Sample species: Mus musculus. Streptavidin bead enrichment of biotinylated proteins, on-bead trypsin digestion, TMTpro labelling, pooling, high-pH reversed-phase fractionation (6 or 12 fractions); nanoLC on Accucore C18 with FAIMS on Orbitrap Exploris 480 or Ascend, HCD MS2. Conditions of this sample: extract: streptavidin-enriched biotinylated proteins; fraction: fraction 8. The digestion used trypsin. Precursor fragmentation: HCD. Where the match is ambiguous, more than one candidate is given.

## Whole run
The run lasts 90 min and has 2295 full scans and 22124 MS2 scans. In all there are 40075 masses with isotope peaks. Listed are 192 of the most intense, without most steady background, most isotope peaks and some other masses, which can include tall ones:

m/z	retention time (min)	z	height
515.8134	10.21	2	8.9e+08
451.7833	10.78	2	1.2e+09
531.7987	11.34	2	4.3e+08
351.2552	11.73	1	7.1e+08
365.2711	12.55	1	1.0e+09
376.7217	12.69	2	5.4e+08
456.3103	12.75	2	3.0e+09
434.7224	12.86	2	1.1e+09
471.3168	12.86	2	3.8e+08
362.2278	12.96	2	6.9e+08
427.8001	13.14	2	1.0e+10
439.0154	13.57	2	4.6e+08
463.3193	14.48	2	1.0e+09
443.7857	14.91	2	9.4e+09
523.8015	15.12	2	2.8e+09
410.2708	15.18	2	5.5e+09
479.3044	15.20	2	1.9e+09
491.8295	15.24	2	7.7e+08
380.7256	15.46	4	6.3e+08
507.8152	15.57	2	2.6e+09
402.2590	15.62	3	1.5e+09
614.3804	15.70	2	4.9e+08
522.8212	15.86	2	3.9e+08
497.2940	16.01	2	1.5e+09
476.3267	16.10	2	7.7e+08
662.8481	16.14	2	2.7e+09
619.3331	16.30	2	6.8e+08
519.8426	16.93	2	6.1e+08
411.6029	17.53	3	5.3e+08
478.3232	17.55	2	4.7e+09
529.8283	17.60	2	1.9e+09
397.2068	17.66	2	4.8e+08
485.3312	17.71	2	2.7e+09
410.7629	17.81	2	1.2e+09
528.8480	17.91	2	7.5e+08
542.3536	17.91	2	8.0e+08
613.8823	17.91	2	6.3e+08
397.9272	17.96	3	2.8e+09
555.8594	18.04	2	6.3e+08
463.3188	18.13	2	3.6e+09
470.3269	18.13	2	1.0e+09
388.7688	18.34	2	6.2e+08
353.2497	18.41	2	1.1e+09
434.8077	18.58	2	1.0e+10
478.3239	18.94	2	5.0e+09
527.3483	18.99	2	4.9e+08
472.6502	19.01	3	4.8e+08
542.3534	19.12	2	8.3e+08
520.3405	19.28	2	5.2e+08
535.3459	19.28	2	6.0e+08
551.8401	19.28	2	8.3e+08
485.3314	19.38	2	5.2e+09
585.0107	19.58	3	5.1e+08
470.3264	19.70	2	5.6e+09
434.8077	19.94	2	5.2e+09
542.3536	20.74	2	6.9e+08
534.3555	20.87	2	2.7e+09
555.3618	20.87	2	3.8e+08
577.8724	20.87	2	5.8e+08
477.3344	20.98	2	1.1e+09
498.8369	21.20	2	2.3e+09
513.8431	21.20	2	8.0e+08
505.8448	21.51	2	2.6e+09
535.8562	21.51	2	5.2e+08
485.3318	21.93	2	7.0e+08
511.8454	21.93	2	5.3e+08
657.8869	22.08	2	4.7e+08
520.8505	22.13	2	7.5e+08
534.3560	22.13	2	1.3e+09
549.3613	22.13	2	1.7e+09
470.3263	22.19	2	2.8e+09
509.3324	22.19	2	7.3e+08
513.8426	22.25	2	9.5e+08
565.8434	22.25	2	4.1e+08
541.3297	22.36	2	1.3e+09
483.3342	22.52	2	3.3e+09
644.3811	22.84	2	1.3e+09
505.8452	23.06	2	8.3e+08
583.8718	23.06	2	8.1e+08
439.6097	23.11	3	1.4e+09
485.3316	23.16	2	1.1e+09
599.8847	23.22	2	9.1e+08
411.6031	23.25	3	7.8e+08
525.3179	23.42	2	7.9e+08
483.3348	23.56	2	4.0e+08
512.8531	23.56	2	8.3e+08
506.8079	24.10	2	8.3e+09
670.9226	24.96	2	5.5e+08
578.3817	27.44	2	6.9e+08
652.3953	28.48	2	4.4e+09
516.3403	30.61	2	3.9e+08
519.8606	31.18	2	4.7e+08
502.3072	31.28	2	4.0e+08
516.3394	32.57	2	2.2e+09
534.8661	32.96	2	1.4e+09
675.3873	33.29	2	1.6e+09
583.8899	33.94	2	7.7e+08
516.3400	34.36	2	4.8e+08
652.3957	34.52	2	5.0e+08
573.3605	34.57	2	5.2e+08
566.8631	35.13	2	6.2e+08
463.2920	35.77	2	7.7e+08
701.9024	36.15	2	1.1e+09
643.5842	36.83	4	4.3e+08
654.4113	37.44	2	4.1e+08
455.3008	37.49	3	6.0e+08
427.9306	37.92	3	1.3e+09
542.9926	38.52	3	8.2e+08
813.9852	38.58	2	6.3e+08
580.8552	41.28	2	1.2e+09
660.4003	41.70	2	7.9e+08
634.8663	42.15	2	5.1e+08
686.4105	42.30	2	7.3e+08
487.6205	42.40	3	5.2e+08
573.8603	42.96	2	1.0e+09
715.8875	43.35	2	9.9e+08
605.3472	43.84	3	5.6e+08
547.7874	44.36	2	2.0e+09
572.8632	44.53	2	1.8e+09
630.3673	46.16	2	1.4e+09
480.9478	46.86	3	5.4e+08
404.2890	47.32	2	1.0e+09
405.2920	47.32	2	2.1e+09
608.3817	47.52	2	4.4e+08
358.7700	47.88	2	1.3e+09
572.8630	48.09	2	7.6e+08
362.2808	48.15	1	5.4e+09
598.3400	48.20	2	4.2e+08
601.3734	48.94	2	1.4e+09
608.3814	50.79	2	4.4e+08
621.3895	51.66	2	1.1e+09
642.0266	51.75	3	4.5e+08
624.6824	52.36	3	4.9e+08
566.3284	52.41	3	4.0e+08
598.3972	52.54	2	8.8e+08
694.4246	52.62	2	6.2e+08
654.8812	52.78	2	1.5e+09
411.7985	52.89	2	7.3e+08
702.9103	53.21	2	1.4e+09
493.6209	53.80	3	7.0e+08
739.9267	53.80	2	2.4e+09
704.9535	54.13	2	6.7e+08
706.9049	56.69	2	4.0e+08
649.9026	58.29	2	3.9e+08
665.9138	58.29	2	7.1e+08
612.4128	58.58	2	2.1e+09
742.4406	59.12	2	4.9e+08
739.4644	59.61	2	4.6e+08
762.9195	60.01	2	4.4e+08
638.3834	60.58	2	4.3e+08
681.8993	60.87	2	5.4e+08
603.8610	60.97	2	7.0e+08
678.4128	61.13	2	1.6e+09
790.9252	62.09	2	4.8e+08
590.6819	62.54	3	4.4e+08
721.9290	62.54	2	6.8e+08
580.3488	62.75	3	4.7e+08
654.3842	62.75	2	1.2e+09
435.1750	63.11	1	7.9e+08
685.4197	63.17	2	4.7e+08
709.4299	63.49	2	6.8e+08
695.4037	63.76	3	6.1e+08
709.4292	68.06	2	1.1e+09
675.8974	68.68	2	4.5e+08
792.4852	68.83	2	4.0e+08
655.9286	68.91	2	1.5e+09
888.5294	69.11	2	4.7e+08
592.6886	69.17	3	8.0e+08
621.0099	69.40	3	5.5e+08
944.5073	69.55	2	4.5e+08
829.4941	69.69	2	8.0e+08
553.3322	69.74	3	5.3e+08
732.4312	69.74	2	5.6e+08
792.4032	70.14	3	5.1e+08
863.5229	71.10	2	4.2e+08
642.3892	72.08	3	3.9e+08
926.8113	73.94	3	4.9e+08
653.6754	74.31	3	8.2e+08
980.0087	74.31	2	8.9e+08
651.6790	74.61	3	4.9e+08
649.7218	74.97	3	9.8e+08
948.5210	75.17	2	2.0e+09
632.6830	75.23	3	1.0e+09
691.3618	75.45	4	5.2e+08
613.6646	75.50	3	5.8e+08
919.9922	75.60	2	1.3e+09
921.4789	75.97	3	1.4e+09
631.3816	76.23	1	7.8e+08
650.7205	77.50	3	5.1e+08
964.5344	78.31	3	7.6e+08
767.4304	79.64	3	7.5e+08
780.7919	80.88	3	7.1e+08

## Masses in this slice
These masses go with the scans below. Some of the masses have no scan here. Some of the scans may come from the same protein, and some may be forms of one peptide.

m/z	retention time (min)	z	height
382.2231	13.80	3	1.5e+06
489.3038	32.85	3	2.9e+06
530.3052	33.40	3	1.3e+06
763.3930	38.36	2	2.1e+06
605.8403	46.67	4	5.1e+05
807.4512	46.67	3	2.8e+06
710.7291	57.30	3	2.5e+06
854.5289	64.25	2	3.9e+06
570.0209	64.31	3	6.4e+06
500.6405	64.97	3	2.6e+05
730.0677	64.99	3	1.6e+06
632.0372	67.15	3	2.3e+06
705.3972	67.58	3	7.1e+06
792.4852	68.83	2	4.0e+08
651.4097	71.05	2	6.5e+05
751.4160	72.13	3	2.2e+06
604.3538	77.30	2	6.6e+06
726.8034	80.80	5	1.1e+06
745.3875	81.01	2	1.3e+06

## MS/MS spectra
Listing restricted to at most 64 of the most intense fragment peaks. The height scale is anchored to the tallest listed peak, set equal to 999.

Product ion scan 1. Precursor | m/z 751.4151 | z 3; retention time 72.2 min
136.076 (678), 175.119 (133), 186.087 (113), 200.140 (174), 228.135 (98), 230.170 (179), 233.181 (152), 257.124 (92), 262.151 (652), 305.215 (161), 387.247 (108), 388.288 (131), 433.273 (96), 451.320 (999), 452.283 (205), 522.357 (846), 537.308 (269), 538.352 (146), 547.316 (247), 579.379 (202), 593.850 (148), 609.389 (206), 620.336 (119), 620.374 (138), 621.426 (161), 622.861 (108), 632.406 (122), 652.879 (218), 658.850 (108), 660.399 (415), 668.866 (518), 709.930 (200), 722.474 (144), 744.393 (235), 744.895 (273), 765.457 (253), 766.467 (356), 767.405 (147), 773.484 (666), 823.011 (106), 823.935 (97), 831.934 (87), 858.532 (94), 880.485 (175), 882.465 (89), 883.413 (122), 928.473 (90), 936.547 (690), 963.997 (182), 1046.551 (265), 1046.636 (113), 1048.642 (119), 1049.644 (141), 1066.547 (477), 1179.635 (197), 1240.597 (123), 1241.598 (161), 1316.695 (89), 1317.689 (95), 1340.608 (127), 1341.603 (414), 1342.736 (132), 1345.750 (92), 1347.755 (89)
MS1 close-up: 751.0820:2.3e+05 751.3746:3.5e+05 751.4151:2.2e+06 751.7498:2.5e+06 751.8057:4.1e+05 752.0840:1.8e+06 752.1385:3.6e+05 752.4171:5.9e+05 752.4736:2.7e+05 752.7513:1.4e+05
Assignments: 136.08 (immonium Y); 200.14 (internal NI-CO); 228.14 (internal NI); 305.22 (cleaved tag); 433.27 (b1); 451.32 (y1); 537.31 (b6++); 547.32 (b2); 579.38 (y2); 593.85 (b7++); 632.41 (a3); 658.85 (y8++); 660.40 (b3); 744.39 (b10++); 744.90 (b10++ isotope); 765.46 (y3); 773.48 (b4); 880.49 (y4); 936.55 (b5); 1066.55 (y6); 1179.64 (y7); 1316.70 (y8); 1317.69 (y8 isotope)
Proposed peptides:
* [TMTpro]-QNILYHLGEDWQK[TMTpro]	high, 99%
Protein: Centromere/kinetochore protein zw10 homolog (Zw10, O54692)

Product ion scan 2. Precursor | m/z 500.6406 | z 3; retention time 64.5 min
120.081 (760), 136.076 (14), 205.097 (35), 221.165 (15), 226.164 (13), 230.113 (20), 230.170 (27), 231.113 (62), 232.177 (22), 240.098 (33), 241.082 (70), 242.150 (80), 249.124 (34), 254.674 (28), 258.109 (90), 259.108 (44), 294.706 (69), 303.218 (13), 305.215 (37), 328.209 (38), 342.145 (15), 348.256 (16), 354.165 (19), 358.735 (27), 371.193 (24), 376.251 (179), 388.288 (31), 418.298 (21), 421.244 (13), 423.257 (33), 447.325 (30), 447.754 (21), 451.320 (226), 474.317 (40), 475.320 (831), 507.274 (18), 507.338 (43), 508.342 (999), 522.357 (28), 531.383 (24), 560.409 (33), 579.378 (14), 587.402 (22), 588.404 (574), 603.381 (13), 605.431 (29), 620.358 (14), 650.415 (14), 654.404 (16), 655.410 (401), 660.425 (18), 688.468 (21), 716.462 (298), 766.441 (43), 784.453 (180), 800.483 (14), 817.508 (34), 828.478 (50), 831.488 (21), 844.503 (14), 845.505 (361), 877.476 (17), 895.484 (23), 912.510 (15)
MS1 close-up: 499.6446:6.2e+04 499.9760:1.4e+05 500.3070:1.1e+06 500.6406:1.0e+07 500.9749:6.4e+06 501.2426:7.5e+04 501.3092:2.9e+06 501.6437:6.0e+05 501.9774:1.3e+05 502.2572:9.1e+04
Assignments: 120.08 (immonium F); 205.10 (internal FG); 226.16 (y1++); 230.11 (internal QE-CO); 240.10 (internal QE-H2O); 242.15 (internal LQ); 254.67 (y2++); 258.11 (internal QE); 305.22 (cleaved tag); 328.21 (y3++); 348.26 (a1); 371.19 (internal LQE); 376.25 (b1); 447.33 (a2); 447.75 (y5-H2O++); 451.32 (y1); 475.32 (b2); 508.34 (y2); 560.41 (a3); 588.40 (b3); 655.41 (y3); 688.47 (a4); 716.46 (b4); 766.44 (y4-H2O); 784.45 (y4); 817.51 (a5); 828.48 (b5-NH3); 845.51 (b5); 895.48 (y5-NH3); 912.51 (y5)
Proposed peptides:
* [TMTpro]-AVLQEFGK[TMTpro]	high, 99%
Protein: Dehydrogenase/reductase SDR family member 7 (Dhrs7, Q9CXR1)

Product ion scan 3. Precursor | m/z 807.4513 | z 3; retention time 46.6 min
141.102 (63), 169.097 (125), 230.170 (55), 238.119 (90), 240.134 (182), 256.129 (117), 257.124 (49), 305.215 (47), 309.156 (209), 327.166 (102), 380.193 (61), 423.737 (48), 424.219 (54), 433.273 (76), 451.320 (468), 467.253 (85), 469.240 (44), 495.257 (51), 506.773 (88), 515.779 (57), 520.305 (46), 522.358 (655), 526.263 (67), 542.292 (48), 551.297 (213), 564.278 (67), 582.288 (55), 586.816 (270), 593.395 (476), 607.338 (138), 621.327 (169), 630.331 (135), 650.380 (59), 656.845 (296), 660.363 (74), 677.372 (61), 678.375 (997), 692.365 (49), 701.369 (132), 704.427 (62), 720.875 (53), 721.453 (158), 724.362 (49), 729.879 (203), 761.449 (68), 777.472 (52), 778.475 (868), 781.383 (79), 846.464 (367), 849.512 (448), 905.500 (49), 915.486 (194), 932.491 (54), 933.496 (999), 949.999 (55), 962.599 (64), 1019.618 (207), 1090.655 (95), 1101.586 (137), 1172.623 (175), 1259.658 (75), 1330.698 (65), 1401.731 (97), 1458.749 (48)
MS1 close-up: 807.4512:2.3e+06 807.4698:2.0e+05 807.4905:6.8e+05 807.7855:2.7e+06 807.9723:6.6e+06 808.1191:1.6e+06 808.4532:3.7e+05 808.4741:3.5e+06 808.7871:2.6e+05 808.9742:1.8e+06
Assignments: 141.10 (internal AP-CO); 169.10 (internal AP); 238.12 (internal SAP-H2O); 240.13 (internal APA); 256.13 (internal SAP); 257.12 (internal AGQ); 305.22 (cleaved tag); 327.17 (internal SAPA); 424.22 (internal PASPA); 433.27 (b1); 451.32 (y1); 469.24 (internal PAASAA); 495.26 (internal PASPAA); 520.31 (b2); 522.36 (y2); 593.40 (y3); 607.34 (b3); 650.38 (a4); 660.36 (b4-H2O); 678.38 (b4); 704.43 (y4-NH3); 721.45 (y4); 761.45 (y5-NH3); 778.48 (y5); 846.46 (b6); 849.51 (y6); 905.50 (a7); 915.49 (b7-H2O); 933.50 (b7); 962.60 (y7); 1019.62 (y8); 1090.66 (y9); 1101.59 (b9); 1172.62 (b10); 1259.66 (b11); 1330.70 (b12); 1401.73 (b13); 1458.75 (b14)
Proposed peptides:
* [TMTpro]-QSSAPASPAASAAGLAGQAAK[TMTpro]	high, 99%
Protein: Calcium/calmodulin-dependent protein kinase II gamma (Camk2g, A0A286YCW8)

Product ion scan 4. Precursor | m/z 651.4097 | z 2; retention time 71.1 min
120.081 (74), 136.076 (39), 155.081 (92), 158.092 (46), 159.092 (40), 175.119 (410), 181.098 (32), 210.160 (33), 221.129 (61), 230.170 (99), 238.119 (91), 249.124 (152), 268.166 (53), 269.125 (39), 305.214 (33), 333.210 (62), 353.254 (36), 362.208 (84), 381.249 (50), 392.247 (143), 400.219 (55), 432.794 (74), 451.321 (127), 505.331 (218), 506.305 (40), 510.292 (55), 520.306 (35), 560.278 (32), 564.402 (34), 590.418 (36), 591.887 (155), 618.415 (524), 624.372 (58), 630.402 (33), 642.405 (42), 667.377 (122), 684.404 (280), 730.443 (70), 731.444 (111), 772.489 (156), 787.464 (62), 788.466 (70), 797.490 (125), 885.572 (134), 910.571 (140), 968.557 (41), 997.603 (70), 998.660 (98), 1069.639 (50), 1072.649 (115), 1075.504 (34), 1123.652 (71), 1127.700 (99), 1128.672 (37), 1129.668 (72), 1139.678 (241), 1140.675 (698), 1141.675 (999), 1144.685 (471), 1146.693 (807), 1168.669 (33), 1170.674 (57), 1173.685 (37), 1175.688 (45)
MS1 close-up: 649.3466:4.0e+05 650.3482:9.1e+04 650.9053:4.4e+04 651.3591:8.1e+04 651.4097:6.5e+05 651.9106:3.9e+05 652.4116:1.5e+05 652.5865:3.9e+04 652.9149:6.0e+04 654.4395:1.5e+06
Assignments: 158.09 (y1-NH3); 175.12 (y1); 268.17 (internal IPG); 305.21 (cleaved tag); 381.25 (internal IIPG); 392.25 (b1); 400.22 (y3-NH3); 505.33 (b2); 510.29 (internal PGILE); 590.42 (a3); 618.42 (b3); 642.41 (p-H2O++); 667.38 (y6-NH3); 684.40 (y6); 772.49 (b5); 797.49 (y7); 885.57 (b6); 910.57 (y8); 998.66 (b7); 1127.70 (b8)
Proposed peptides:
* [TMTpro]-SIIPGILER	high, 99%
Protein: Clustered mitochondria protein homolog (Cluh, Q5SW19)

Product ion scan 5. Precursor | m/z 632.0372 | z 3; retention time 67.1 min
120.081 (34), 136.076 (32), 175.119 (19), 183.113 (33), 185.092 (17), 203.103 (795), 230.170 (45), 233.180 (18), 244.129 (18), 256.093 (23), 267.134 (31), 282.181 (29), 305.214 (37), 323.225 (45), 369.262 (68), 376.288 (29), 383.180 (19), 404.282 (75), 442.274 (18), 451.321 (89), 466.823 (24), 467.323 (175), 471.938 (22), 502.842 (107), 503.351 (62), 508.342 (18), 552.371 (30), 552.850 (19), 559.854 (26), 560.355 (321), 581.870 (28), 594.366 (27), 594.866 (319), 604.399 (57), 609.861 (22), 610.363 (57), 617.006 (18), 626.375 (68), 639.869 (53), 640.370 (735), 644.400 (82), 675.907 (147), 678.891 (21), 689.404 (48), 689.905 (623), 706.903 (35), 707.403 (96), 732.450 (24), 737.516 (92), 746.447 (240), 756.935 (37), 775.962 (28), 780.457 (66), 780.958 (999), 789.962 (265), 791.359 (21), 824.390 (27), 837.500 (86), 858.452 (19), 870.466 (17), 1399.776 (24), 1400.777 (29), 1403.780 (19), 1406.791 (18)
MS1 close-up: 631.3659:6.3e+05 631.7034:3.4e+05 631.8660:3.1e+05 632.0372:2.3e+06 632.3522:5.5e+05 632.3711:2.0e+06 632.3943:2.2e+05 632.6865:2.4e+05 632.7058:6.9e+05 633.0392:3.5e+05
Assignments: 185.09 (y2-H2O); 203.10 (y2); 305.21 (cleaved tag); 369.26 (b1++); 467.32 (b3++); 502.84 (b4++); 560.36 (b5++); 640.37 (b6++); 689.91 (b7++); 737.52 (b1); 746.45 (b8++); 780.96 (b9-H2O++); 789.96 (b9++); 837.50 (b10-H2O++)
Proposed peptides:
* [TMTpro]-K[TMTpro]PVADC[Carbamidomethyl]VISIPS	high, 99%
Protein: Heat shock 70 kDa protein 4L (Hspa4l, P48722)

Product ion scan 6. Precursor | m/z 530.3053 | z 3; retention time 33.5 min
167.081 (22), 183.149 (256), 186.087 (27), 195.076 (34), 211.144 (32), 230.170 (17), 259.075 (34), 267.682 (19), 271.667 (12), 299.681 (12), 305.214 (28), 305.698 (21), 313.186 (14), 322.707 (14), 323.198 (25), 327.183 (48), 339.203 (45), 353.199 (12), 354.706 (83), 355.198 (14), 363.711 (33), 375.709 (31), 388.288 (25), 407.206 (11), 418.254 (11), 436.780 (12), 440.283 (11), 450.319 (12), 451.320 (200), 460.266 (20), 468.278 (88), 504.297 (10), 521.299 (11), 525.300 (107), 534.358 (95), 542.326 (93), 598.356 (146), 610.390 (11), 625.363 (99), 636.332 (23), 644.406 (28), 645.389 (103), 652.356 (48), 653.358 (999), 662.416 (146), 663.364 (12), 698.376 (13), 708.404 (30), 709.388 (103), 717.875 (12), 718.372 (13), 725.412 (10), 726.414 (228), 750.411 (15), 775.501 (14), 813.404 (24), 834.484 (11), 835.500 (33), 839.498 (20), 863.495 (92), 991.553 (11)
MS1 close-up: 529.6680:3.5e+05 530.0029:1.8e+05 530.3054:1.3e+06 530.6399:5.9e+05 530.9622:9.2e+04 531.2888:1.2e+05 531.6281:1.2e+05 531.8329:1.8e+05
Assignments: 183.15 (internal PI-CO); 186.09 (internal GQ); 211.14 (internal PI); 267.68 (y2-CH4SO++); 299.68 (y2++); 305.21 (cleaved tag); 339.20 (internal QPI); 355.20 (y3-NH3++); 363.71 (y3++); 440.28 (a1); 451.32 (y1); 460.27 (y5-NH3++); 468.28 (b1); 525.30 (b2); 534.36 (y2-CH4SO); 598.36 (y2); 625.36 (a3); 636.33 (b3-NH3); 653.36 (b3); 662.42 (y3-CH4SO); 708.40 (y3-H2O); 709.39 (y3-NH3); 726.41 (y3); 750.41 (b4); 775.50 (y4-CH4SO); 835.50 (a5); 839.50 (y4); 863.50 (b5); 991.55 (b6)
Proposed peptides:
* [TMTpro]-YGQPIQM[Oxidation]K[TMTpro]	high, 99%
Protein: Heat shock 70 kDa protein 4L (Hspa4l, P48722)

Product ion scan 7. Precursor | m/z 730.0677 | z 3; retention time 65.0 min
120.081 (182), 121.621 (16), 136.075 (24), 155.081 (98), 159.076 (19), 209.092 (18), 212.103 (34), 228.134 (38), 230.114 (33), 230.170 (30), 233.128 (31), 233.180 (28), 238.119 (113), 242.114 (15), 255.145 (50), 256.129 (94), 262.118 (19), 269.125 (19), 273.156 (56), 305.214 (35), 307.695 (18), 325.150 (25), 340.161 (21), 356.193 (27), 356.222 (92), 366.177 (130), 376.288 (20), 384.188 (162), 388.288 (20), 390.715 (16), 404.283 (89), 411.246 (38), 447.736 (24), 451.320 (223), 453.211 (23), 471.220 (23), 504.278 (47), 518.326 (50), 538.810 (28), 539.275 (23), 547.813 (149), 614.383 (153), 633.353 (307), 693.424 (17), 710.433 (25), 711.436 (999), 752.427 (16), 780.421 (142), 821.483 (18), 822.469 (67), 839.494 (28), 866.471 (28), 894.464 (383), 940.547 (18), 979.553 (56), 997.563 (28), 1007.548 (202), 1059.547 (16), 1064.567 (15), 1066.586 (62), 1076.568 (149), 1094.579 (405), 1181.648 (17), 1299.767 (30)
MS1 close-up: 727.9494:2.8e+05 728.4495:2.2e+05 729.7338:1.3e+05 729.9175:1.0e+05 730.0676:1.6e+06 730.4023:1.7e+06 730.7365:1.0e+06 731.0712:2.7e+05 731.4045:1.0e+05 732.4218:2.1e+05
Assignments: 120.08 (immonium F); 136.08 (immonium Y); 155.08 (internal PG); 159.08 (internal GT); 212.10 (internal TQ-H2O); 228.13 (internal NL); 230.11 (internal TQ); 238.12 (internal PGT-H2O); 242.11 (internal SPG); 256.13 (internal PGT); 262.12 (internal FN); 305.21 (cleaved tag); 307.70 (y2++); 356.22 (y3++); 376.29 (a1); 384.19 (internal PGTQ); 404.28 (b1); 451.32 (y1); 518.33 (b2); 538.81 (y7-H2O++); 547.81 (y7++); 614.38 (y2); 633.35 (b3); 693.42 (y3-H2O); 711.44 (y3); 752.43 (a4); 780.42 (b4); 821.48 (y4-H2O); 822.47 (y4-NH3); 839.49 (y4); 866.47 (a5); 894.46 (b5); 940.55 (y5); 979.55 (y6-H2O); 997.56 (y6); 1007.55 (b6); 1066.59 (a7); 1076.57 (b7-H2O); 1094.58 (b7); 1181.65 (y8)
Proposed peptides:
* [TMTpro]-VNDFNLSPGTQPYK[TMTpro]	high, 99%
Protein: Eukaryotic translation initiation factor 2A (Eif2a, Q8BJW6)

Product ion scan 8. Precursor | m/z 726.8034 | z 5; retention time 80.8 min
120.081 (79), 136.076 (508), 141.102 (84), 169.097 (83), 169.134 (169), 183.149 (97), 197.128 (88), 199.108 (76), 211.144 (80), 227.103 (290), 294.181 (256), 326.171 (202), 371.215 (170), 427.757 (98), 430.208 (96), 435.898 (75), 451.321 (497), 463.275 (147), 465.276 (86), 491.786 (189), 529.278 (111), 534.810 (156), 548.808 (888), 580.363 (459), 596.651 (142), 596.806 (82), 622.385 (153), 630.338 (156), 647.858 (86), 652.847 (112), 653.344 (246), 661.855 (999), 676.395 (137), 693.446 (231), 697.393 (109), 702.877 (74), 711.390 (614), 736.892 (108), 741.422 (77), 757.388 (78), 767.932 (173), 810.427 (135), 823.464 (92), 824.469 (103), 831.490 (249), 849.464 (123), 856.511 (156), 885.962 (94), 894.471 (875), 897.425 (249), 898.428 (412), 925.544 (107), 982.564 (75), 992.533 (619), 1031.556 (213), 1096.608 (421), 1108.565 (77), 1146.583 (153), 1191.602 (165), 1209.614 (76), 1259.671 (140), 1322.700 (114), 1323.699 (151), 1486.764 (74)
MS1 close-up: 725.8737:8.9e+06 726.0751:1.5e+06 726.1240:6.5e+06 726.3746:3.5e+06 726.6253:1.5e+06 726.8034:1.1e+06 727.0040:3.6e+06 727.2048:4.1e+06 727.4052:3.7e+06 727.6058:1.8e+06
Assignments: 120.08 (immonium F); 141.10 (internal PA-CO); 169.10 (internal PA); 169.13 (internal PV-CO); 183.15 (internal LP-CO); 197.13 (internal PV); 199.11 (internal PE-CO); 211.14 (internal LP); 227.10 (internal PE); 294.18 (internal PVP); 326.17 (internal PEV); 371.22 (b4++); 427.76 (b5++); 430.21 (internal PAFN); 451.32 (y1); 463.28 (b6++); 491.79 (b7++); 529.28 (internal PAFNV); 548.81 (b8++); 622.39 (y3); 652.85 (b10-H2O++); 653.34 (b10-NH3++); 661.86 (b10++); 676.40 (y4-NH3); 702.88 (b11-NH3++); 711.39 (b11++); 741.42 (b4); 767.93 (b12++); 824.47 (b13++); 925.54 (b6); 982.56 (b7); 1031.56 (y8); 1096.61 (b8); 1322.70 (b10); 1323.70 (b10 isotope)
Proposed peptides:
* [TMTpro]-HIADLAGNPEVILPVPAFNVINGGSHAGNK[TMTpro]	fairly high, 90%
Protein: Alpha-enolase (Eno1, P17182)

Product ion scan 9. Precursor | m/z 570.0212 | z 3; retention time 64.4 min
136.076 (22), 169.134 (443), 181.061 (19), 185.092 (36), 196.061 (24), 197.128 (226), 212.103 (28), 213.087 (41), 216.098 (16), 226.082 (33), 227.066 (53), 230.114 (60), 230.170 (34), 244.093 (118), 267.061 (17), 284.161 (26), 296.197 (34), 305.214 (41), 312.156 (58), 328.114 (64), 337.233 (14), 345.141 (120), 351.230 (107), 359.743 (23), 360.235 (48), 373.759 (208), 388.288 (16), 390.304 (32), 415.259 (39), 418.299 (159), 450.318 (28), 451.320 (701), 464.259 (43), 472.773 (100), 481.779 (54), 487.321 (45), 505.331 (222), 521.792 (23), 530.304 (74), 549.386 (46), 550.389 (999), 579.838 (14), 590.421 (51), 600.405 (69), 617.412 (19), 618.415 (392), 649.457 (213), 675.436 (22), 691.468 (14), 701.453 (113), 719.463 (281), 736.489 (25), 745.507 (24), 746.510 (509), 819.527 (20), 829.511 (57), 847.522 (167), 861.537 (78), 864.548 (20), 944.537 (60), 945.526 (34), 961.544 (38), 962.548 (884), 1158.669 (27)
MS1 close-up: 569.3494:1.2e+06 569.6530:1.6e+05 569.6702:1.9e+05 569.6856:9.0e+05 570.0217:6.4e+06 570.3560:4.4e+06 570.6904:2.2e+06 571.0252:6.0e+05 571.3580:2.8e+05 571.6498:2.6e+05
Assignments: 169.13 (internal PV-CO); 185.09 (internal DP-CO); 197.13 (internal PV); 212.10 (internal TQ-H2O); 213.09 (internal DP); 216.10 (internal QD-CO); 230.11 (internal TQ); 244.09 (internal QD); 296.20 (internal PVV); 305.21 (cleaved tag); 312.16 (internal DPV); 345.14 (internal TQD); 373.76 (y4++); 390.30 (a1); 418.30 (b1); 451.32 (y1); 487.32 (b2-H2O); 505.33 (b2); 550.39 (y2); 590.42 (a3); 600.41 (b3-H2O); 618.42 (b3); 649.46 (y3); 691.47 (a4); 701.45 (b4-H2O); 719.46 (b4); 746.51 (y4); 819.53 (a5); 829.51 (b5-H2O); 847.52 (b5); 861.54 (y5); 944.54 (b6-H2O); 945.53 (b6-NH3); 962.55 (b6); 1158.67 (b8)
Proposed peptides:
* [TMTpro]-LSLTQDPVVK[TMTpro]	high, 99%
Protein: Heat shock 70 kDa protein 4L (Hspa4l, P48722)

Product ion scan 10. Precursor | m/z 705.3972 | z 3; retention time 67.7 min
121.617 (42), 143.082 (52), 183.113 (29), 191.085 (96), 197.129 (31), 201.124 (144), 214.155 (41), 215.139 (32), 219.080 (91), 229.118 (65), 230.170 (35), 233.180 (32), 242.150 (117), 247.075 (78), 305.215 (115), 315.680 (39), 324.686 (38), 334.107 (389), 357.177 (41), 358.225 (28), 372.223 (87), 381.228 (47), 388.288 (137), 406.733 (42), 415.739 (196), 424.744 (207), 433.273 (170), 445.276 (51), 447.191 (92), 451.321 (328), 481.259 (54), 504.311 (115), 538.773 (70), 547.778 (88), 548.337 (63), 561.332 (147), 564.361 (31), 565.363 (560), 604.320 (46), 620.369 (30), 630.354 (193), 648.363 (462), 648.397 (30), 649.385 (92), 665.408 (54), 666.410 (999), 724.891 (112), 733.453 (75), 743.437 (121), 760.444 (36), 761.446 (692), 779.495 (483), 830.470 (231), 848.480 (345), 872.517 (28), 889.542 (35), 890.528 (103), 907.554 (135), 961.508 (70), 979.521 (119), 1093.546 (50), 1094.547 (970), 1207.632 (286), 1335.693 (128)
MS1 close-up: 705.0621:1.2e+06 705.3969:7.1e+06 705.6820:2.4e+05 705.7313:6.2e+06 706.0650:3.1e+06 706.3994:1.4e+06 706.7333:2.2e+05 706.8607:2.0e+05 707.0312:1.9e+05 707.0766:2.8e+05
Assignments: 183.11 (internal SI-H2O); 191.09 (internal SM-CO); 197.13 (internal LT-H2O); 201.12 (internal SI); 214.16 (internal LQ-CO); 215.14 (internal LT); 219.08 (internal SM); 229.12 (internal DL); 242.15 (internal LQ); 247.08 (internal MD); 305.22 (cleaved tag); 334.11 (internal SMD); 357.18 (internal DLQ); 433.27 (b1); 445.28 (y5-H2O++); 447.19 (internal ISMD); 451.32 (y1); 504.31 (b2); 548.34 (y2-NH3); 561.33 (b3); 565.36 (y2); 620.37 (a4); 630.35 (b4-H2O); 648.36 (b4); 648.40 (y3-H2O); 649.39 (y3-NH3); 666.41 (y3); 733.45 (a5); 743.44 (b5-H2O); 761.45 (b5); 779.50 (y4); 830.47 (b6-H2O); 848.48 (b6); 889.54 (y5-H2O); 890.53 (y5-NH3); 907.55 (y5); 961.51 (b7-H2O); 979.52 (b7); 1094.55 (b8); 1207.63 (b9); 1335.69 (b10)
Proposed peptides:
* [TMTpro]-QAGSISMDLQLTNK[TMTpro]	high, 99%
Protein: AP-1 complex subunit beta-1 (Ap1b1, O35643)

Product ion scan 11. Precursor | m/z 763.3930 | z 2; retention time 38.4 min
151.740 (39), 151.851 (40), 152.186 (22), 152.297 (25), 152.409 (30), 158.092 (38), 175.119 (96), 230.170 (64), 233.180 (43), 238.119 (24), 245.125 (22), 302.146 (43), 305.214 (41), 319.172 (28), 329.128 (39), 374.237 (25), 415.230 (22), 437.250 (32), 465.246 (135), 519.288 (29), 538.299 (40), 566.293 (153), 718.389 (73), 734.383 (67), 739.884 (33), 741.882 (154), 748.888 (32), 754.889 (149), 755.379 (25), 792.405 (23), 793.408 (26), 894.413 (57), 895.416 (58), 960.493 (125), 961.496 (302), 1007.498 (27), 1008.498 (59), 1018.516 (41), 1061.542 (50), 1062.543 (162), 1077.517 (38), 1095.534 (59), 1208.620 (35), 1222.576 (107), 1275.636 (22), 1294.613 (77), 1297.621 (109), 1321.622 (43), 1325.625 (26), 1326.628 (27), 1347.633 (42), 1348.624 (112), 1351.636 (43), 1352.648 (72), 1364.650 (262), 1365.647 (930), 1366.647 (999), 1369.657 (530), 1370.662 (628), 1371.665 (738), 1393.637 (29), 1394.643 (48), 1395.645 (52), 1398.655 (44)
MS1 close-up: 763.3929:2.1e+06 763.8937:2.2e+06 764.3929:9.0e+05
Assignments: 158.09 (y1-NH3); 175.12 (y1); 245.13 (y2-NH3); 302.15 (y3-NH3); 305.21 (cleaved tag); 319.17 (y3); 415.23 (y4-NH3); 437.25 (a1); 465.25 (b1); 519.29 (y5); 538.30 (a2); 566.29 (b2); 734.38 (b4); 792.41 (y7); 894.41 (b5); 895.42 (b5 isotope); 960.49 (y9); 1007.50 (b6); 1061.54 (y10)
Proposed peptides:
* [TMTpro]-C[Carbamidomethyl]TPAC[Carbamidomethyl]ISLGSR	high, 99%
Protein: Heat shock 70 kDa protein 4L (Hspa4l, P48722)

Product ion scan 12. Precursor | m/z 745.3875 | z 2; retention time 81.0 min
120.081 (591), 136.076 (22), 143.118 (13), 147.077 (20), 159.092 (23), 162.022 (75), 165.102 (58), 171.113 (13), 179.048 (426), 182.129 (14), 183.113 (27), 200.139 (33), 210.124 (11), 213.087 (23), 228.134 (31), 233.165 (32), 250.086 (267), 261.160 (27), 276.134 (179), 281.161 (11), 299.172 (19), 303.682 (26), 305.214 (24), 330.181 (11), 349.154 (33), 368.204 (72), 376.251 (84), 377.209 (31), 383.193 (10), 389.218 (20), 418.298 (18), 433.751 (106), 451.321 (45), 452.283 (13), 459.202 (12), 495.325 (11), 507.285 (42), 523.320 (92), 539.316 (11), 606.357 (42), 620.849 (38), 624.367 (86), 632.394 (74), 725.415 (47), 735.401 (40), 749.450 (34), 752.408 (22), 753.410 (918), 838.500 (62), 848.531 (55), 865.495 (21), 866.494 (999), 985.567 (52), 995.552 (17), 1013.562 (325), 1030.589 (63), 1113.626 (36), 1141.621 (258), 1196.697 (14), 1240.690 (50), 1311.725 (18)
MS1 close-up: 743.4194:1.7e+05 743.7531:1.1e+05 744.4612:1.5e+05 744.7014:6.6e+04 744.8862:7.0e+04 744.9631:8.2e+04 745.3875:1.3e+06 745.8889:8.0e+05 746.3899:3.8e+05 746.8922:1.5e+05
Assignments: 120.08 (immonium F); 143.12 (internal VA-CO); 171.11 (internal VA); 179.05 (y1); 200.14 (internal QV-CO); 228.13 (internal QV); 233.17 (internal LF-CO); 250.09 (y2); 261.16 (internal LF); 276.13 (internal FQ); 299.17 (internal QVA); 305.21 (cleaved tag); 349.15 (y3); 376.25 (b1); 389.22 (internal LFQ); 459.20 (y4-H2O); 495.33 (a2); 523.32 (b2); 606.36 (b3-H2O); 624.37 (b3); 725.42 (a4); 735.40 (b4-H2O); 753.41 (b4); 838.50 (a5); 866.49 (b5); 985.57 (a6); 995.55 (b6-H2O); 1013.56 (b6); 1113.63 (a7); 1141.62 (b7); 1240.69 (b8); 1311.73 (b9)
Proposed peptides:
* [TMTpro]-AFTELFQVAC[Carbamidomethyl]	high, 99%
Protein: Tubulin--tyrosine ligase-like protein 12 (Ttll12, Q3UDE2)

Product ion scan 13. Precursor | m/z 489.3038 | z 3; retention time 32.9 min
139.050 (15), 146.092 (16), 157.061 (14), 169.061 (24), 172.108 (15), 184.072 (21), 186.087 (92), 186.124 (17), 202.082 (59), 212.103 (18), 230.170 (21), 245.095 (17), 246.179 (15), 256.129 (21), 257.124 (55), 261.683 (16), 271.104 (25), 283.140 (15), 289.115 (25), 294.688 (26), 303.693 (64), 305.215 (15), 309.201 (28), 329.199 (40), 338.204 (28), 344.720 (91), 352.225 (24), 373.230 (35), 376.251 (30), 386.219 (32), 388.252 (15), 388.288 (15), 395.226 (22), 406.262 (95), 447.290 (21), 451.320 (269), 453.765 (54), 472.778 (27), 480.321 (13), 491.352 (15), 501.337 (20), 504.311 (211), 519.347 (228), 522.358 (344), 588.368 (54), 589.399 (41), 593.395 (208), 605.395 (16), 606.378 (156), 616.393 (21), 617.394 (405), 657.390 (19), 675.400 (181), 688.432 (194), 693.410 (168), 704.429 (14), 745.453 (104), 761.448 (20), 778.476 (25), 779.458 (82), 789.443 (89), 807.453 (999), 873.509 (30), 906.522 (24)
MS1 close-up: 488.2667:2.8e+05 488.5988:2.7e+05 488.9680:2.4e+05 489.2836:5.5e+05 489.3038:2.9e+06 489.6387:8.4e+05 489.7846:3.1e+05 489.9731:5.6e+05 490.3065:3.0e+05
Compared with scan 3, this peptide measures about 954.44 Da lighter. Shared peaks include that scan's y1, y2, y3 and y5. Moved by the same mass: that scan's b12 to 376.25 (b1 here), b13 to 447.29 (b2 here), b14 to 504.31 (b3 here).
Assignments: 257.12 (internal AGQ); 261.68 (y2++); 305.22 (cleaved tag); 376.25 (b1); 447.29 (b2); 451.32 (y1); 504.31 (b3); 522.36 (y2); 589.40 (a4); 593.40 (y3); 617.39 (b4); 688.43 (b5); 704.43 (y4-NH3); 745.45 (b6); 761.45 (y5-NH3); 778.48 (y5); 873.51 (b7)
Proposed peptides:
* [TMTpro]-AAGLAGQAAK[TMTpro]	high, 99%
Protein: Calcium/calmodulin-dependent protein kinase II gamma (Camk2g, A0A286YCW8)

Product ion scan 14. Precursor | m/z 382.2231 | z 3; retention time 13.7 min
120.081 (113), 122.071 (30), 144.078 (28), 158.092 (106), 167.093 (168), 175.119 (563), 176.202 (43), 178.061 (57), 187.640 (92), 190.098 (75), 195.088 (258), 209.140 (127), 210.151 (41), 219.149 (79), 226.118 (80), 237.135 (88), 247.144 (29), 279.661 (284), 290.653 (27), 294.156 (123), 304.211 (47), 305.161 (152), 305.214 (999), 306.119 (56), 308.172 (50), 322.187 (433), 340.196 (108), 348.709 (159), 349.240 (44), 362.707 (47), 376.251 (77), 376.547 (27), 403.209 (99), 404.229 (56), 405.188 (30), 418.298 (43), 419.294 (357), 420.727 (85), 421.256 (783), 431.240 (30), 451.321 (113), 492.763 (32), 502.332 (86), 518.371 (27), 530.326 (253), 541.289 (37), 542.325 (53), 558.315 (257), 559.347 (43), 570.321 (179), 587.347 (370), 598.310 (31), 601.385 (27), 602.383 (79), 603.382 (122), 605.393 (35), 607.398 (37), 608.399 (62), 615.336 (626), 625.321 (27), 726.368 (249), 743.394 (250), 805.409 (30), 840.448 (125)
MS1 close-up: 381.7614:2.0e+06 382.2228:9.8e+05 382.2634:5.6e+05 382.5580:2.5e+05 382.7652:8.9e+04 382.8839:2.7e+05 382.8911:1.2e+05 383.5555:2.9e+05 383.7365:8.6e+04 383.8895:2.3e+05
Assignments: 120.08 (immonium F); 158.09 (y1-NH3); 167.09 (internal GH-CO); 175.12 (y1); 195.09 (internal GH); 209.14 (internal HV-CO); 219.15 (internal VF-CO); 237.14 (internal HV); 247.14 (internal VF); 279.66 (y4++); 294.16 (internal GHV); 305.16 (y2-NH3); 305.21 (cleaved tag); 308.17 (y5++); 322.19 (y2); 362.71 (b4++); 376.55 (p-NH3+++); 404.23 (y3-NH3); 421.26 (y3); 502.33 (a2); 530.33 (b2); 541.29 (y4-NH3); 558.32 (y4); 559.35 (a3); 570.32 (b3-NH3); 587.35 (b3); 598.31 (y5-NH3); 615.34 (y5); 726.37 (y6-NH3); 743.39 (y6)
Proposed peptides:
* [TMTpro]-PQGHVFR	high, 99%
Protein: Tubulin--tyrosine ligase-like protein 12 (Ttll12, Q3UDE2)

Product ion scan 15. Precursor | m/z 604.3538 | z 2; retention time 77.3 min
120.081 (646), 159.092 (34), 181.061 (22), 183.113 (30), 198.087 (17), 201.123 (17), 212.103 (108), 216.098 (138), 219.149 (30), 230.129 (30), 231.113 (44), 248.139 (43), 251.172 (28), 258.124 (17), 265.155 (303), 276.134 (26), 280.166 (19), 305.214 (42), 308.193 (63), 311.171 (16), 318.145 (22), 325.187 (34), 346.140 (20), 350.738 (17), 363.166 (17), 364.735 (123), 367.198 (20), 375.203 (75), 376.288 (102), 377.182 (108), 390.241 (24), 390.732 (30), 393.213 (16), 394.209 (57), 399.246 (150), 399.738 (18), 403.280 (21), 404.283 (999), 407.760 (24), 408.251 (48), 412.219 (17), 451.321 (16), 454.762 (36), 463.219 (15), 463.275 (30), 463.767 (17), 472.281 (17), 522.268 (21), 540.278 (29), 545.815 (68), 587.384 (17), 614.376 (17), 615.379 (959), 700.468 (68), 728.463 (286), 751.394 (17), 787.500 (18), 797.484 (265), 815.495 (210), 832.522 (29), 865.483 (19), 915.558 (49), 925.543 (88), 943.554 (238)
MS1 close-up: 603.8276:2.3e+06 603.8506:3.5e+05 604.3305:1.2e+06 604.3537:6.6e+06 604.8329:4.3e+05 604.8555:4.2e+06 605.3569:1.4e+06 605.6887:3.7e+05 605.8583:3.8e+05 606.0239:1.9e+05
Assignments: 120.08 (immonium F); 183.11 (internal LS-H2O); 198.09 (internal SQ-H2O); 201.12 (internal LS); 212.10 (internal PN); 216.10 (internal SQ); 248.14 (internal QF-CO); 265.16 (y2); 276.13 (internal QF); 305.21 (cleaved tag); 325.19 (internal PNL); 363.17 (internal SQF); 375.20 (y3-H2O); 376.29 (a1); 393.21 (y3); 404.28 (b1); 412.22 (internal PNLS); 463.22 (y4-NH3); 540.28 (internal PNLSQ); 587.38 (a3); 615.38 (b3); 700.47 (a4); 728.46 (b4); 787.50 (a5); 797.48 (b5-H2O); 815.50 (b5); 915.56 (a6); 925.54 (b6-H2O); 943.55 (b6)
Proposed peptides:
* [TMTpro]-VPNLSQFV	fairly high, 95%
Protein: AP-3 complex subunit sigma-2 (Ap3s2, Q8BSZ2)

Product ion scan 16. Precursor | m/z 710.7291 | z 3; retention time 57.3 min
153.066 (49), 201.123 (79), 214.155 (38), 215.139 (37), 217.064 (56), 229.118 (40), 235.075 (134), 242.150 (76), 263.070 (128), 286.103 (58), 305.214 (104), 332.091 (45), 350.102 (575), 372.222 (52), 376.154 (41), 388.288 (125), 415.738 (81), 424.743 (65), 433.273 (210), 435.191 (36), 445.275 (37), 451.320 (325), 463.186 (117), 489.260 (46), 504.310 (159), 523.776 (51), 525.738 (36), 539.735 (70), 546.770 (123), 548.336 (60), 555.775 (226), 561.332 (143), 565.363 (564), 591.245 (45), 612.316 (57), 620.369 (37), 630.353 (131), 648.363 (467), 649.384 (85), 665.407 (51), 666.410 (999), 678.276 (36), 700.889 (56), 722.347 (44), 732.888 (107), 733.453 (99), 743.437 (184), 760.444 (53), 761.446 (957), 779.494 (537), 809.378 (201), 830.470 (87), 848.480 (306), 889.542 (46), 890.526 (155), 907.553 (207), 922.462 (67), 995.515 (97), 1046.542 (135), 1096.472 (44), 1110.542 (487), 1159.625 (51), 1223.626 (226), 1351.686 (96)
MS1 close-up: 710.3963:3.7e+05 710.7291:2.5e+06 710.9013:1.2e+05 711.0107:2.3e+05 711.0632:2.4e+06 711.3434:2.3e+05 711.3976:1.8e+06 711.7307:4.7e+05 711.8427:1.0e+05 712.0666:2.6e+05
Compared with scan 10, the neutral mass is about 16.00 Da heavier. Shared peaks include scan 10's b4, b5, b6, y1, y2, y3, y4 and y5. Shifted by that mass: scan 10's b7 to 995.52, b8 to 1110.54, b9 to 1223.63, b10 to 1351.69.
Assignments: 201.12 (internal SI); 214.16 (internal LQ-CO); 215.14 (internal LT); 217.06 (internal SM[Oxidation]-H2O); 229.12 (internal DL); 235.08 (internal SM[Oxidation]); 242.15 (internal LQ); 263.07 (internal M[Oxidation]D); 305.21 (cleaved tag); 332.09 (internal SM[Oxidation]D-H2O); 350.10 (internal SM[Oxidation]D); 376.15 (internal M[Oxidation]DL); 433.27 (b1); 435.19 (internal SISM[Oxidation]); 445.28 (y5-H2O++); 451.32 (y1); 463.19 (internal ISM[Oxidation]D); 504.31 (b2); 548.34 (y2-NH3); 561.33 (b3); 565.36 (y2); 620.37 (a4); 630.35 (b4-H2O); 648.36 (b4); 649.38 (y3-NH3); 666.41 (y3); 733.45 (a5); 743.44 (b5-H2O); 761.45 (b5); 779.49 (y4); 830.47 (b6-H2O); 848.48 (b6); 889.54 (y5-H2O); 890.53 (y5-NH3); 907.55 (y5); 995.52 (b7); 1046.54 (b8-CH4SO); 1110.54 (b8); 1159.63 (b9-CH4SO); 1223.63 (b9); 1351.69 (b10)
Proposed peptides:
* [TMTpro]-QAGSISM[Oxidation]DLQLTNK[TMTpro]	high, 99%
Protein: AP-1 complex subunit beta-1 (Ap1b1, O35643)

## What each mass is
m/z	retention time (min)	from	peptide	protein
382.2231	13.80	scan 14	[TMTpro]-PQGHVFR	Ttll12
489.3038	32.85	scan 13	[TMTpro]-AAGLAGQAAK[TMTpro]	Camk2g
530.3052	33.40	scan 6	[TMTpro]-YGQPIQM[Oxidation]K[TMTpro]	Hspa4l
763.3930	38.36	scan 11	[TMTpro]-C[Carbamidomethyl]TPAC[Carbamidomethyl]ISLGSR	Hspa4l
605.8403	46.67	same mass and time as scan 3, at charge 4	[TMTpro]-QSSAPASPAASAAGLAGQAAK[TMTpro]	Camk2g
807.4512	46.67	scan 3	[TMTpro]-QSSAPASPAASAAGLAGQAAK[TMTpro]	Camk2g
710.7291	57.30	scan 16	[TMTpro]-QAGSISM[Oxidation]DLQLTNK[TMTpro]	Ap1b1
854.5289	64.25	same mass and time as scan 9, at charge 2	[TMTpro]-LSLTQDPVVK[TMTpro]	Hspa4l
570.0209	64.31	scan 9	[TMTpro]-LSLTQDPVVK[TMTpro]	Hspa4l
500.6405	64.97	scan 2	[TMTpro]-AVLQEFGK[TMTpro]	Dhrs7
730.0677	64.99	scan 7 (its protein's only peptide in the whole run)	[TMTpro]-VNDFNLSPGTQPYK[TMTpro]	Eif2a (rests on one peptide)
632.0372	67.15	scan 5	[TMTpro]-K[TMTpro]PVADC[Carbamidomethyl]VISIPS	Hspa4l
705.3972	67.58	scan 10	[TMTpro]-QAGSISMDLQLTNK[TMTpro]	Ap1b1
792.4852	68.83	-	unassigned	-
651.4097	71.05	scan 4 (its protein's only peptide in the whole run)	[TMTpro]-SIIPGILER	Cluh (rests on one peptide)
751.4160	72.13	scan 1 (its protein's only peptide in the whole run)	[TMTpro]-QNILYHLGEDWQK[TMTpro]	Zw10 (rests on one peptide)
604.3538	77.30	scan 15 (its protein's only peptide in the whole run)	[TMTpro]-VPNLSQFV	Ap3s2 (rests on one peptide)
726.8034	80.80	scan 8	[TMTpro]-HIADLAGNPEVILPVPAFNVINGGSHAGNK[TMTpro]	Eno1
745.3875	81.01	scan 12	[TMTpro]-AFTELFQVAC[Carbamidomethyl]	Ttll12

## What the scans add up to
- Scans 3 and 13: 2 peptides of Calcium/calmodulin-dependent protein kinase II gamma (Camk2g, A0A286YCW8). These scans cover residues 87-107 of its 274 residues.
- Scans 5, 6, 9 and 11: 4 peptides of Heat shock 70 kDa protein 4L (Hspa4l, P48722). These scans cover residues 34-44, 135-146, 684-691 and 758-767 of its 838 residues.
- Scans 12 and 14: 2 peptides of Tubulin--tyrosine ligase-like protein 12 (Ttll12, Q3UDE2). These scans cover residues 295-301 and 549-558 of its 639 residues.